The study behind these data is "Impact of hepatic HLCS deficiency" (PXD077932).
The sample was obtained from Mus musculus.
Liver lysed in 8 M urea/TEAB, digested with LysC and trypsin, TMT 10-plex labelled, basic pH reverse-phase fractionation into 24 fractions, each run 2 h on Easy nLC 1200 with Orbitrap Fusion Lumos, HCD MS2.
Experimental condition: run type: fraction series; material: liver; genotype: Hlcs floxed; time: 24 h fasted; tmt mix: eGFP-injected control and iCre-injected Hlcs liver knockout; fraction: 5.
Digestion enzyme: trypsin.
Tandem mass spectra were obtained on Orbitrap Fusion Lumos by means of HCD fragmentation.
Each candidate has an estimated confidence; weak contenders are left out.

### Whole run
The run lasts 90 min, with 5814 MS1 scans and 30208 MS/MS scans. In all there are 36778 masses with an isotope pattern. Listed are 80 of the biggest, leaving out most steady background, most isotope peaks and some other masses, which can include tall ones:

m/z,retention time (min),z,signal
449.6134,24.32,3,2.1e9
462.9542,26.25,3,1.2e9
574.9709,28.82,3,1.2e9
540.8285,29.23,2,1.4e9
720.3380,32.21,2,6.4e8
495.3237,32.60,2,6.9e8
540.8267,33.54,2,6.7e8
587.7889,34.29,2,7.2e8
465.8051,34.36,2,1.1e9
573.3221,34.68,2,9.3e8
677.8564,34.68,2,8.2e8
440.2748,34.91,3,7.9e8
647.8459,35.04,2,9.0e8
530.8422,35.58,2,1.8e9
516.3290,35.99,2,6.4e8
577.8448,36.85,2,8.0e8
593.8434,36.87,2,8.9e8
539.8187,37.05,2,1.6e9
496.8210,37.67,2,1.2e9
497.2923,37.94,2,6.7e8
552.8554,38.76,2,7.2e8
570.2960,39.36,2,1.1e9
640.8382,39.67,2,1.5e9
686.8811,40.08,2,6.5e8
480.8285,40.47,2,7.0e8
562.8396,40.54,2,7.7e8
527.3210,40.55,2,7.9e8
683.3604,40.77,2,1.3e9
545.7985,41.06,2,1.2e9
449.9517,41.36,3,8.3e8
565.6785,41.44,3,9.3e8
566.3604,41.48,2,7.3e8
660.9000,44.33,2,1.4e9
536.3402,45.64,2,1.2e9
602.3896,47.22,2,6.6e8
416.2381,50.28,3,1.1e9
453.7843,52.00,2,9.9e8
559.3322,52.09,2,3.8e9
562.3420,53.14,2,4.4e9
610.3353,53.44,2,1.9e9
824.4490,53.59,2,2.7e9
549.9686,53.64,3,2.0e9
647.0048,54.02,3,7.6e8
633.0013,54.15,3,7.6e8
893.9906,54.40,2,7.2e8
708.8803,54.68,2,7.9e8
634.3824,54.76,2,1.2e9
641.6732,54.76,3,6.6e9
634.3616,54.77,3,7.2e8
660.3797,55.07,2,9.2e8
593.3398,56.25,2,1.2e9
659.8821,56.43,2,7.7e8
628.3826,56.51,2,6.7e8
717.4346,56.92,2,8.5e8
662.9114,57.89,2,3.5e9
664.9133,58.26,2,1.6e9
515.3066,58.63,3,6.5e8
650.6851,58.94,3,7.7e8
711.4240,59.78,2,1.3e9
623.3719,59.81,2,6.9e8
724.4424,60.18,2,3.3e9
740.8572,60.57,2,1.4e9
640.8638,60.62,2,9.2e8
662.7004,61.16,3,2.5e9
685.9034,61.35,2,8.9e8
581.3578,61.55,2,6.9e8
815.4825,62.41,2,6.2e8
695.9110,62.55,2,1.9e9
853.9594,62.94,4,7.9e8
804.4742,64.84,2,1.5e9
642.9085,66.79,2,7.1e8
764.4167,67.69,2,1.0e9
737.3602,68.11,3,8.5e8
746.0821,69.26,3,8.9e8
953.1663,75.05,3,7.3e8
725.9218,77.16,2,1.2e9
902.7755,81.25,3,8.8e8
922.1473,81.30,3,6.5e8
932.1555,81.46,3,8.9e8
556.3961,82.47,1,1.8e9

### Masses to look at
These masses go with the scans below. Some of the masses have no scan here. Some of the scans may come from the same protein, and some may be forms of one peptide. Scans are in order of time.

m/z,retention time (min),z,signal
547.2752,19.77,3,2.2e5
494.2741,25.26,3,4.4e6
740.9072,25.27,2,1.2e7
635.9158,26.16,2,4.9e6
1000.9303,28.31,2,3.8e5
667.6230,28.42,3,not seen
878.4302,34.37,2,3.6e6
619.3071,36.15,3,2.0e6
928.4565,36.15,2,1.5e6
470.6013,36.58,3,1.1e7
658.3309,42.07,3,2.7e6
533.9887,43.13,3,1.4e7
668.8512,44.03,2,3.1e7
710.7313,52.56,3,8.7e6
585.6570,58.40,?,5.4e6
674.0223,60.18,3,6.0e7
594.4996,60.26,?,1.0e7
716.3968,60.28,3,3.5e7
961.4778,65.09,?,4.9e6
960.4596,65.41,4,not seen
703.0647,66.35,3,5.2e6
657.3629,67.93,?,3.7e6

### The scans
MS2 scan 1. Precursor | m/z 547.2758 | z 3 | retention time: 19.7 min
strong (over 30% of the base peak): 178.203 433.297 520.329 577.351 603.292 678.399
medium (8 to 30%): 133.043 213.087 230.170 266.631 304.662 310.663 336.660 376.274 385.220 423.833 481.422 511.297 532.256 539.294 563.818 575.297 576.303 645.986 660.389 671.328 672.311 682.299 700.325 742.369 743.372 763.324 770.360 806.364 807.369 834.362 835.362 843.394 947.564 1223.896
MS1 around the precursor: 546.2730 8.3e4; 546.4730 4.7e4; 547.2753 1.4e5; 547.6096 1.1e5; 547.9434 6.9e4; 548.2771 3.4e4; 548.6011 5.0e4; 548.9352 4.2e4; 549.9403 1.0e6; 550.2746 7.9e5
Identified fragments: 376.274: y1+ +K(+229.16), 433.297: y2+ +G, 520.329: y3+ +S, 577.351: y4+ +G, 678.399: y5+ +T, 385.220: b3+ +RDL, 532.256: b4+ +M(+15.99), 266.631: b4++, 603.292: b5+ +A, 763.324: b6+ +C(+57.02), 834.362: b7+ +A, 660.389: y5-H2O+, 539.294: b5-CH4SO+, 770.360: b7-CH4SO+, 575.297: a5+, 806.364: a7+, 133.043: immonium C(cam), 230.170: cleaved tag
Top candidate: RDLM(+15.99)AC(+57.02)AQTGSGK(+229.16)
Certainty: very high, 99%

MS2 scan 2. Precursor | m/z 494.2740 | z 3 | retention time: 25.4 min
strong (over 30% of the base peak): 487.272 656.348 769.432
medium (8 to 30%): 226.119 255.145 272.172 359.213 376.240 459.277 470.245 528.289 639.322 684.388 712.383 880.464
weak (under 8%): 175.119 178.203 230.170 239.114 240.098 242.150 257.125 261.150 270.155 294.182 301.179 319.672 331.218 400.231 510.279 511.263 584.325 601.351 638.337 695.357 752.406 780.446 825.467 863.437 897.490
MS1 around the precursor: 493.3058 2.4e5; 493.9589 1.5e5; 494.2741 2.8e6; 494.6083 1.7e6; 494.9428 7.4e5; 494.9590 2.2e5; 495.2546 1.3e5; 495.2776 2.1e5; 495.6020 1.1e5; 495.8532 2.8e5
Identified fragments: 175.119: y1+ +R, 272.172: y2+ +P, 400.231: y3+ +Q, 528.289: y4+ +Q, 656.348: y5+ +Q, 769.432: y6+ +L, 897.490: y7+ +Q, 359.213: b1+ +(+229.16)-E, 487.272: b2+ +Q, 584.325: b3+ +P, 712.383: b4+ +Q, 825.467: b5+ +L, 255.145: y2-NH3+, 510.279: y4-H2O+, 511.263: y4-NH3+, 639.322: y5-NH3+, 752.406: y6-NH3+, 880.464: y7-NH3+, 470.245: b2-NH3+, 695.357: b4-NH3+, 331.218: a1+, 459.277: a2+, 684.388: a4+, 226.119: int(QP), 242.150: int(QL), 257.125: int(QQ), 230.170: cleaved tag
Top candidate: (+229.16)-EQPQLQQQPR
Certainty: very high, 99%

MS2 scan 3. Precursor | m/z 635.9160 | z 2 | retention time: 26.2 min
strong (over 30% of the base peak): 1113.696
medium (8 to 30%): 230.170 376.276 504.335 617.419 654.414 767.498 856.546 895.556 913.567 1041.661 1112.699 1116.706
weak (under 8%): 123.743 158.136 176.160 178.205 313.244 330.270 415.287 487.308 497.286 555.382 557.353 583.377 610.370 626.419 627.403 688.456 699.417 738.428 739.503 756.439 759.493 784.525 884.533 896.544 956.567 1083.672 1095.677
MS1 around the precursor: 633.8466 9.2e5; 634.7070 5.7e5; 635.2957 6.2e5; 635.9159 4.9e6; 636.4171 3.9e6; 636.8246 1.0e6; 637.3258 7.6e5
Identified fragments: 376.276: y1+ +K(+229.16), 504.335: y2+ +Q, 617.419: y3+ +I, 688.456: y4+ +A, 759.493: y5+ +A, 856.546: y6+ +P, 913.567: y7+ +G, 415.287: b2+ +(+229.16)-KG, 583.377: b4+ +PA, 654.414: b5+ +A, 767.498: b6+ +I, 895.556: b7+ +Q, 487.308: y2-NH3+, 896.544: y7-NH3+, 330.270: a1+, 555.382: a4+, 626.419: a5+, 739.503: a6+, 627.403: precursor-NH3++, 230.170: cleaved tag
Top candidate: (+229.16)-KGPAAIQK(+229.16)
Certainty: moderate, 75%
Other contenders: K(+229.16)GPAAIQK(+229.16) (very low, 20%)
Positional isomers that this scan does not fully resolve.

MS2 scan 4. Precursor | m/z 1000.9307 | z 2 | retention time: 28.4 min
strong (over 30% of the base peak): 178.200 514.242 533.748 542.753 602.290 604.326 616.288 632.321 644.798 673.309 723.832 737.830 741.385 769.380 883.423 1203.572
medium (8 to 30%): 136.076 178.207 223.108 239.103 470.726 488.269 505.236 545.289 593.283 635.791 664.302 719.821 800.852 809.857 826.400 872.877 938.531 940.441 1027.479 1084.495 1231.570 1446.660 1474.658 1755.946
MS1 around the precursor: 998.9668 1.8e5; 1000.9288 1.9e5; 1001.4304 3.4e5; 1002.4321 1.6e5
Identified fragments: 239.103: y2+ +YG, 488.269: b4+, 545.289: b5+ +G, 632.321: b6+ +S, 769.380: b7+ +H, 826.400: b8+ +G, 883.423: b9+ +G, 940.441: b10+ +G, 1027.479: b11+ +S, 514.242: b11++, 1084.495: b12+ +G, 542.753: b12++, 1231.570: b13+ +F, 616.288: b13++, 644.798: b14++ +G, 673.309: b15++ +G, 1474.658: b16+ +E, 737.830: b16++, 809.857: b18++ +SG, 505.236: b11-H2O++, 533.748: b12-H2O++, 635.791: b14-H2O++, 664.302: b15-H2O++, 800.852: b18-H2O++, 872.877: b20-H2O++, 604.326: a6+, 741.385: a7+, 1203.572: a13+, 1446.660: a16+, 136.076: immonium Y
Top candidate: (+229.16)-GGSGGSHGGGSGFGGESGGSYG
Certainty: very high, 99%

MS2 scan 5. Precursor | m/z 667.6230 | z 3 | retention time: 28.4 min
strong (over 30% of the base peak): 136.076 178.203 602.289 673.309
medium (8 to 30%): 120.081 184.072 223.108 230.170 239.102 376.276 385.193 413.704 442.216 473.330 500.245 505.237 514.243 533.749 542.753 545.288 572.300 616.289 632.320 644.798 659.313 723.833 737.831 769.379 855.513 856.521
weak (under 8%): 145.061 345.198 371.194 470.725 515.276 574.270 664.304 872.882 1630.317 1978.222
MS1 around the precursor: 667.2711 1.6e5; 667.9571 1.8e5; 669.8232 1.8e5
The same neutral mass as scan 4, at another charge and at about the same time. The peaks in common include that scan's b7+, b11++, b12++, b13++, b14++, b15++, b16++ and y2+.
Identified fragments: 239.102: y2+ +YG, 545.288: b5+, 632.320: b6+ +S, 769.379: b7+ +H, 385.193: b7++, 413.704: b8++ +G, 442.216: b9++ +G, 470.725: b10++ +G, 514.243: b11++ +S, 542.753: b12++ +G, 616.289: b13++ +F, 644.798: b14++ +G, 673.309: b15++ +G, 737.831: b16++ +E, 505.237: b11-H2O++, 533.749: b12-H2O++, 664.304: b15-H2O++, 872.882: b20-H2O++, 145.061: int(GS), 120.081: immonium F, 136.076: immonium Y, 230.170: cleaved tag
Top candidate: (+229.16)-GGSGGSHGGGSGFGGESGGSYG
Certainty: very high, 99%

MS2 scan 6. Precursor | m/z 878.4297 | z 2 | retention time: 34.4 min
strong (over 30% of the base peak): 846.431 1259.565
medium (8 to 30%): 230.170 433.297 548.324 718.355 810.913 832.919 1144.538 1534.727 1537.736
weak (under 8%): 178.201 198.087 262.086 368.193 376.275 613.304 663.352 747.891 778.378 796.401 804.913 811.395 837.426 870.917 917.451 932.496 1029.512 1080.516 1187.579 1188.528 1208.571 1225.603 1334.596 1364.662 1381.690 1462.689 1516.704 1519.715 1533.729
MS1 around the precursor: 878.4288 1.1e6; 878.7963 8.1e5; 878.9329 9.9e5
Identified fragments: no assignments
Top candidate: no reliable match

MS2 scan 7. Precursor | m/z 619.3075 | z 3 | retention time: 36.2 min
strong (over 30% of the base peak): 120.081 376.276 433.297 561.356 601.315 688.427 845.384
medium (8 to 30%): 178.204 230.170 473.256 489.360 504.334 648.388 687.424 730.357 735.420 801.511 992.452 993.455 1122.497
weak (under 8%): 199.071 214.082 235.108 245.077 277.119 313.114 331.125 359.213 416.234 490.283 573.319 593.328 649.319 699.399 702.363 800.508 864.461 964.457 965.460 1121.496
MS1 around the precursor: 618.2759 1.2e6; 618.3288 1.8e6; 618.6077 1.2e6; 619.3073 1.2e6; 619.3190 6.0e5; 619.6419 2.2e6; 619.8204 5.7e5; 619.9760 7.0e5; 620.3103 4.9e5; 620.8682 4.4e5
Identified fragments: 376.276: y1+ +K(+229.16), 433.297: y2+ +G, 504.334: y3+ +A, 561.356: y4+ +G, 648.388: y5+ +S, 735.420: y6+ +S, 864.461: y7+ +E, 359.213: b1+ +(+229.16)-E, 416.234: b2+ +G, 473.256: b3+ +G, 601.315: b4+ +Q, 730.357: b5+ +E, 845.384: b6+ +D, 992.452: b7+ +F, 1121.496: b8+ +E, 573.319: a4+, 702.363: a5+, 964.457: a7+, 245.077: int(ED), 277.119: int(FE), 120.081: immonium F, 230.170: cleaved tag, 965.460: a7+ M+1, 993.455: b7+ M+1
Top candidate: (+229.16)-EGGQEDFESSGAGK(+229.16)
Certainty: very high, 99%

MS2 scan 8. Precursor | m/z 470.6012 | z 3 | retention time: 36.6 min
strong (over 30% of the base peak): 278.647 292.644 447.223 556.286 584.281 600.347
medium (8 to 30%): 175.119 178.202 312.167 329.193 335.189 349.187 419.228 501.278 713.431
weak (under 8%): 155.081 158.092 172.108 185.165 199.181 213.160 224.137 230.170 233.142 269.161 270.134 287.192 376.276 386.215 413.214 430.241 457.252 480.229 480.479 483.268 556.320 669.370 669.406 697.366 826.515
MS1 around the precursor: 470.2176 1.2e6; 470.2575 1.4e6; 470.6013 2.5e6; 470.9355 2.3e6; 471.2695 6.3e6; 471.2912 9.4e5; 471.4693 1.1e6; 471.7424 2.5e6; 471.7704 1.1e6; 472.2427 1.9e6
Identified fragments: 175.119: y1+ +R, 329.193: y3+ +PG, 430.241: y4+ +T, 501.278: y5+ +A, 600.347: y6+ +V, 713.431: y7+ +L, 826.515: y8+ +L, 287.192: b1+ +(+229.16)-G, 447.223: b2+ +C(+57.02), 584.281: b3+ +H, 292.644: b3++, 697.366: b4+ +L, 349.187: b4++, 158.092: y1-NH3+, 312.167: y3-NH3+, 413.214: y4-NH3+, 483.268: y5-H2O+, 419.228: a2+, 556.286: a3+, 669.370: a4+, 155.081: int(PG), 185.165: int(LV-CO), 213.160: int(LV), 230.170: cleaved tag
Top candidate: (+229.16)-GC(+57.02)HLLVATPGR
Certainty: very high, 99%

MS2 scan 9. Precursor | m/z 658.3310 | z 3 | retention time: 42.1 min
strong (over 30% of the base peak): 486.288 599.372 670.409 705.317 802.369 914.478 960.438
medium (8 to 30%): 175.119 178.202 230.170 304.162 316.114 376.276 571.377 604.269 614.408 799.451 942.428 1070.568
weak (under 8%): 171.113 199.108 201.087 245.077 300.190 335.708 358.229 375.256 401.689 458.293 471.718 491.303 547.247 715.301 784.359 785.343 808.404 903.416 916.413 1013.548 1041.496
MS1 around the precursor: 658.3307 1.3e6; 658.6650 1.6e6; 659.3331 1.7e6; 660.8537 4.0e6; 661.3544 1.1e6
Identified fragments: 175.119: y1+ +R, 304.162: y2+ +E, 547.247: y5+ +GGE, 604.269: y6+ +G, 705.317: y7+ +T, 802.369: y8+ +P, 401.689: y8++, 903.416: y9+ +T, 960.438: y10+ +G, 358.229: b2+ +(+229.16)-GA, 486.288: b3+ +Q, 599.372: b4+ +L, 670.409: b5+ +A, 799.451: b6+ +E, 914.478: b7+ +D, 1013.548: b8+ +V, 1070.568: b9+ +G, 784.359: y8-H2O+, 785.343: y8-NH3+, 942.428: y10-H2O+, 471.718: y10-H2O++, 1041.496: y11-H2O+, 458.293: a3+, 571.377: a4+, 171.113: int(TP-CO), 199.108: int(TP), 201.087: int(AE), 245.077: int(ED), 316.114: int(AED), 230.170: cleaved tag
Top candidate: (+229.16)-GAQLAEDVGTPTGGGEER
Certainty: very high, 99%

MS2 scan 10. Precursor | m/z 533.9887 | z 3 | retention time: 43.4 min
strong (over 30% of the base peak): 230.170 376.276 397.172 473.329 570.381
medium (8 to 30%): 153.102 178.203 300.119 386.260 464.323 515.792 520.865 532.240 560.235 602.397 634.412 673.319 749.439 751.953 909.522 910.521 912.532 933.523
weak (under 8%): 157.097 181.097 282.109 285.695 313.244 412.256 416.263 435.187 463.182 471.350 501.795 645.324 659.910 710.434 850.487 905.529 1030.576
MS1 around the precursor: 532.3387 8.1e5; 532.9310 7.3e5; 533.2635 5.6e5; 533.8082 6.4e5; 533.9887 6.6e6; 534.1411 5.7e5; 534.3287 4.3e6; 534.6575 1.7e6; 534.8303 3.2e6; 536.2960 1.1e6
Identified fragments: no assignments
Top candidate: not identified

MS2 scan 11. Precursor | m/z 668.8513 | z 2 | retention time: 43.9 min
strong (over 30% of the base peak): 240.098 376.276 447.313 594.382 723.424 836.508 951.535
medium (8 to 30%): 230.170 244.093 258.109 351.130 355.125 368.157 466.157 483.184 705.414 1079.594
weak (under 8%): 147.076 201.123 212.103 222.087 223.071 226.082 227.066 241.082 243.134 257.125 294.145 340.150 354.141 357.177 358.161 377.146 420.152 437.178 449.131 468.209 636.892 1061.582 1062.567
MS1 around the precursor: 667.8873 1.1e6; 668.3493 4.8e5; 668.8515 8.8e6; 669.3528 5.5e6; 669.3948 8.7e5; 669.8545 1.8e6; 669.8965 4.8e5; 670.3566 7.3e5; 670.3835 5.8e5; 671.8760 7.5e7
Identified fragments: 376.276: y1+ +K(+229.16), 447.313: y2+ +A, 594.382: y3+ +F, 723.424: y4+ +E, 836.508: y5+ +L, 951.535: y6+ +D, 1079.594: y7+ +Q, 258.109: b2+ +EQ, 705.414: y4-H2O+, 1061.582: y7-H2O+, 1062.567: y7-NH3+, 240.098: b2-H2O+, 241.082: b2-NH3+, 368.157: b3-H2O+, 483.184: b4-H2O+, 243.134: int(LE), 244.093: int(QD), 257.125: int(QQ), 340.150: int(DLE-H2O), 357.177: int(QDL), 358.161: int(DLE), 230.170: cleaved tag
Top candidate: EQQDLEFAK(+229.16)
Certainty: very high, 99%

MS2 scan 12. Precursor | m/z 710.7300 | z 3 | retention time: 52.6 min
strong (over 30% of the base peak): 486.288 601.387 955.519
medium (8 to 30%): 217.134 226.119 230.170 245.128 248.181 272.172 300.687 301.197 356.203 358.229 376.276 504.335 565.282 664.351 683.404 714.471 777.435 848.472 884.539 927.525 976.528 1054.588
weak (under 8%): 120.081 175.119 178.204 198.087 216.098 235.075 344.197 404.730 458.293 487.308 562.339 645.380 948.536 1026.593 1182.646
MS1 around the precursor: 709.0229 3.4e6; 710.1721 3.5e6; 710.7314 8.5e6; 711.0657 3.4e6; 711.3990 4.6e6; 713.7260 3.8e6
Identified fragments: 376.276: y1+ +K(+229.16), 504.335: y2+ +Q, 601.387: y3+ +P, 301.197: y3++, 714.471: y4+ +L, 948.536: y6+ +SM(+15.99), 358.229: b1+ +(+229.16)-Q, 486.288: b2+ +Q, 955.519: b6+, 1054.588: b7+ +V, 1182.646: b8+ +Q, 487.308: y2-NH3+, 884.539: y6-CH4SO+, 458.293: a2+, 927.525: a6+, 1026.593: a7+, 198.087: int(QS-H2O), 216.098: int(QS), 217.134: int(PF-CO), 226.119: int(QP), 235.075: int(SM(+15.99)), 245.128: int(PF), 344.197: int(PFV), 120.081: immonium F, 230.170: cleaved tag
Top candidate: (+229.16)-QQPQPFVQSM(+15.99)LPQK(+229.16)
Certainty: very high, 99%

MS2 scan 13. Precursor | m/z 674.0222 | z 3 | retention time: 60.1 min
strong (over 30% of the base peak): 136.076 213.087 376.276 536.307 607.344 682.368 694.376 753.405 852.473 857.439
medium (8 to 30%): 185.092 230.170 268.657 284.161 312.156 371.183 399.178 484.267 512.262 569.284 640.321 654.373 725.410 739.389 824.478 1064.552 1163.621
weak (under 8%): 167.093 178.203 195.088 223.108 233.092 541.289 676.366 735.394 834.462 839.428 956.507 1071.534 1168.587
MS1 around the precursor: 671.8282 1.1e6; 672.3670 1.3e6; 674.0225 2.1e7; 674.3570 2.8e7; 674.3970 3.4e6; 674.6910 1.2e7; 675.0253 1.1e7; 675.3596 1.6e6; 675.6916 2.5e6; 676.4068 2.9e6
Identified fragments: 376.276: y1+ +K(+229.16), 536.307: y2+ +C(+57.02), 268.657: y2++, 607.344: y3+ +A, 694.376: y4+ +S, 857.439: y5+ +Y, 956.507: y6+ +V, 1071.534: y7+ +D, 1168.587: y8+ +P, 399.178: b4+, 512.262: b5+ +I, 569.284: b6+ +G, 682.368: b7+ +I, 753.405: b8+ +A, 852.473: b9+ +V, 1064.552: b11+ +PD, 1163.621: b12+ +V, 676.366: y4-H2O+, 839.428: y5-H2O+, 735.394: b8-H2O+, 834.462: b9-H2O+, 371.183: a4+, 484.267: a5+, 541.289: a6+, 654.373: a7+, 725.410: a8+, 824.478: a9+, 167.093: int(GH-CO), 185.092: int(PD-CO), 195.088: int(GH), 213.087: int(PD), 312.156: int(VPD), 136.076: immonium Y, 230.170: cleaved tag
Top candidate: GFGHIGIAVPDVYSAC(+57.02)K(+229.16)
Certainty: very high, 99%

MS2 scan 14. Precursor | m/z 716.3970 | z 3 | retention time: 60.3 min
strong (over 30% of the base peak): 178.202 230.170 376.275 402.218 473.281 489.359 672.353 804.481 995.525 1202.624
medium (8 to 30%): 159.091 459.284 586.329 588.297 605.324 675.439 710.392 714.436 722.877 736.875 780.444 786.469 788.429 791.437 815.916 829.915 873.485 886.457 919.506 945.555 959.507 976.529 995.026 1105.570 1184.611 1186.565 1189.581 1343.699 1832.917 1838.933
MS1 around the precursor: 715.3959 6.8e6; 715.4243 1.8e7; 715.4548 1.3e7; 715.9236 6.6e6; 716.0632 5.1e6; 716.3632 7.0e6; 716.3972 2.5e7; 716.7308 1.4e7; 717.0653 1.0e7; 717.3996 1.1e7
Identified fragments: 376.275: y1+ +K(+229.16), 489.359: y2+ +L, 675.439: y3+ +W, 804.481: y4+ +E, 919.506: y5+ +D, 976.529: y6+ +G, 1105.570: y7+ +E, 1202.624: y8+ +P, 780.444: y9++ +K(+229.16), 873.485: y10++ +W, 402.218: b2+ +(+229.16)-GD, 588.297: b3+ +W, 945.555: b4+ +K(+229.16), 473.281: b4++, 586.329: b6++ +PE, 1343.699: b8+ +GD, 672.353: b8++, 736.875: b9++ +E, 829.915: b10++ +W, 886.457: b11++ +L, 786.469: y4-H2O+, 959.507: y6-NH3+, 1184.611: y8-H2O+, 710.392: precursor-H2O+++, 159.091: immonium W, 230.170: cleaved tag
Top candidate: (+229.16)-GDWK(+229.16)PEGDEWLK(+229.16)
Certainty: very high, 99%

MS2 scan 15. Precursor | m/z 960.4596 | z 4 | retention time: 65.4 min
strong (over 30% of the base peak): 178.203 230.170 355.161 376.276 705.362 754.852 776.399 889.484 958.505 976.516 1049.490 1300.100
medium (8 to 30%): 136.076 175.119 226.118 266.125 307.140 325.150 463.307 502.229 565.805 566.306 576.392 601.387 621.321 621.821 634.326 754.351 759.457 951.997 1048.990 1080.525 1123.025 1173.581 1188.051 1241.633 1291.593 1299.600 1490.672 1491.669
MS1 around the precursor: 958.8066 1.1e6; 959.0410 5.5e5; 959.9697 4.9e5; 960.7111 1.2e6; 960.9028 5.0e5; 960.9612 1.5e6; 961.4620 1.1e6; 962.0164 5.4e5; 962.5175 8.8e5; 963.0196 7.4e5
Identified fragments: 175.119: y1+ +R, 1080.525: y8+, 754.351: y12++, 1048.990: y17++, 1299.600: y21++, 634.326: b3+ +(+229.16)-LC(+57.02)M, 705.362: b4+ +A, 776.399: b5+ +A, 889.484: b6+ +L, 976.516: b7+ +S, 1241.633: b9+ +HQ, 621.321: b9++, 1291.593: y10-H2O+, 1490.672: y12-NH3+, 958.505: b7-H2O+, 226.118: int(QP), 266.125: int(HQ), 355.161: int(PQE), 502.229: int(PQEF), 136.076: immonium Y, 230.170: cleaved tag, 621.821: b9++ M+1, 754.852: y12++ M+1, 1300.100: y21++ M+1, 1491.669: y12-NH3+ M+1
Top candidate: (+229.16)-LC(+57.02)MAALSHQPQEFPTYVEPTNDEIC(+57.02)EAFRR
Certainty: high, 90%

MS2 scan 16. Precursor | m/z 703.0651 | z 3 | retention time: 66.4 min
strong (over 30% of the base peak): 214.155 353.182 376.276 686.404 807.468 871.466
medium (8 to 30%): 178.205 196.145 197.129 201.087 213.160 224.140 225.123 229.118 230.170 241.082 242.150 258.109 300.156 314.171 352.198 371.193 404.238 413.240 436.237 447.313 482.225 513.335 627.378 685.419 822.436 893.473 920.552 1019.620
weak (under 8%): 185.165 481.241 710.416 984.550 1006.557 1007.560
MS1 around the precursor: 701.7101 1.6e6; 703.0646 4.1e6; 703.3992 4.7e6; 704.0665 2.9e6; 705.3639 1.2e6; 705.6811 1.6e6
Identified fragments: 376.276: y1+ +K(+229.16), 513.335: y2+ +H, 627.378: y3+ +N, 871.466: y5+ +PM(+15.99), 436.237: y5++, 984.550: y6+ +L, 242.150: b2+ +QI, 710.416: y4-CH4SO+, 807.468: y5-CH4SO+, 404.238: y5-CH4SO++, 920.552: y6-CH4SO+, 1019.620: y7-CH4SO+, 224.140: b2-H2O+, 225.123: b2-NH3+, 352.198: b3-H2O+, 353.182: b3-NH3+, 481.241: b4-H2O+, 482.225: b4-NH3+, 822.436: b7-H2O+, 893.473: b8-H2O+, 1006.557: b9-H2O+, 214.155: a2+, 185.165: int(LV-CO), 201.087: int(EA), 213.160: int(LV), 229.118: int(VE), 258.109: int(QE), 300.156: int(VEA), 314.171: int(EAI), 371.193: int(IQE), 413.240: int(LVEA), 230.170: cleaved tag, 1007.560: b9-H2O+ M+1
Top candidate: QIQELVEAIVLPM(+15.99)NHK(+229.16)
Certainty: high, 85%

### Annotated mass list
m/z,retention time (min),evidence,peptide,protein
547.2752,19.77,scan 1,RDLM(+15.99)AC(+57.02)AQTGSGK(+229.16),Ddx3x (or a close relative)
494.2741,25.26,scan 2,(+229.16)-EQPQLQQQPR,Hsdl2
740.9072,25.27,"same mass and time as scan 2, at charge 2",(+229.16)-EQPQLQQQPR,Hsdl2
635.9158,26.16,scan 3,(+229.16)-KGPAAIQK(+229.16) (site uncertain),"KRT9 of Homo sapiens (or a close relative), a contaminant"
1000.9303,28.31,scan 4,(+229.16)-GGSGGSHGGGSGFGGESGGSYG,"KRT9 of Homo sapiens (or a close relative), a contaminant"
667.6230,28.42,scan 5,(+229.16)-GGSGGSHGGGSGFGGESGGSYG,"KRT9 of Homo sapiens (or a close relative), a contaminant"
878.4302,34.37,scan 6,unknown,-
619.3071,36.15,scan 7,(+229.16)-EGGQEDFESSGAGK(+229.16),"KRT9 of Homo sapiens (or a close relative), a contaminant"
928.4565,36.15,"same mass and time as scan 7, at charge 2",(+229.16)-EGGQEDFESSGAGK(+229.16),"KRT9 of Homo sapiens (or a close relative), a contaminant"
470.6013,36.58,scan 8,(+229.16)-GC(+57.02)HLLVATPGR,Ddx3x (or a close relative)
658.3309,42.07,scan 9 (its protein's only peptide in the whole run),(+229.16)-GAQLAEDVGTPTGGGEER,Pank1 (rests on one peptide)
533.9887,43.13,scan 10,unknown,-
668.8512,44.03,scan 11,EQQDLEFAK(+229.16),Psmd3
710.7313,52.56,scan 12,(+229.16)-QQPQPFVQSM(+15.99)LPQK(+229.16),Hsdl2
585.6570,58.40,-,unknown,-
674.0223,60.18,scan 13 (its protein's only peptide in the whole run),GFGHIGIAVPDVYSAC(+57.02)K(+229.16),Glo1 (rests on one peptide)
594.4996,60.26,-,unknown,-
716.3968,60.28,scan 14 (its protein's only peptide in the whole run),(+229.16)-GDWK(+229.16)PEGDEWLK(+229.16),Tmem38b (rests on one peptide)
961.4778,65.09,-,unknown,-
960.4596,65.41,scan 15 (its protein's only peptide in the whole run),(+229.16)-LC(+57.02)MAALSHQPQEFPTYVEPTNDEIC(+57.02)EAFRR,Gc (rests on one peptide)
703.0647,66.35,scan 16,QIQELVEAIVLPM(+15.99)NHK(+229.16),Psmc3
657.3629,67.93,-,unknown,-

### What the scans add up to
- Scans 1 and 8: 2 peptides of ATP-dependent RNA helicase DDX3X (Ddx3x, Q62167). These scans cover residues 218-230 and 316-326 of its 662 residues. Each could also come from a close relative.
- Scans 2 and 12: 2 peptides of Hydroxysteroid dehydrogenase-like protein 2 (Hsdl2, Q2TPA8). These scans cover residues 351-360 and 363-376 of its 490 residues.
- Scans 3, 4, 5 and 7: 3 peptides of Keratin, type I cytoskeletal 9 (KRT9, P35527, Homo sapiens), a common contaminant. These scans cover residues 192-199, 459-472 and 580-601 of its 623 residues.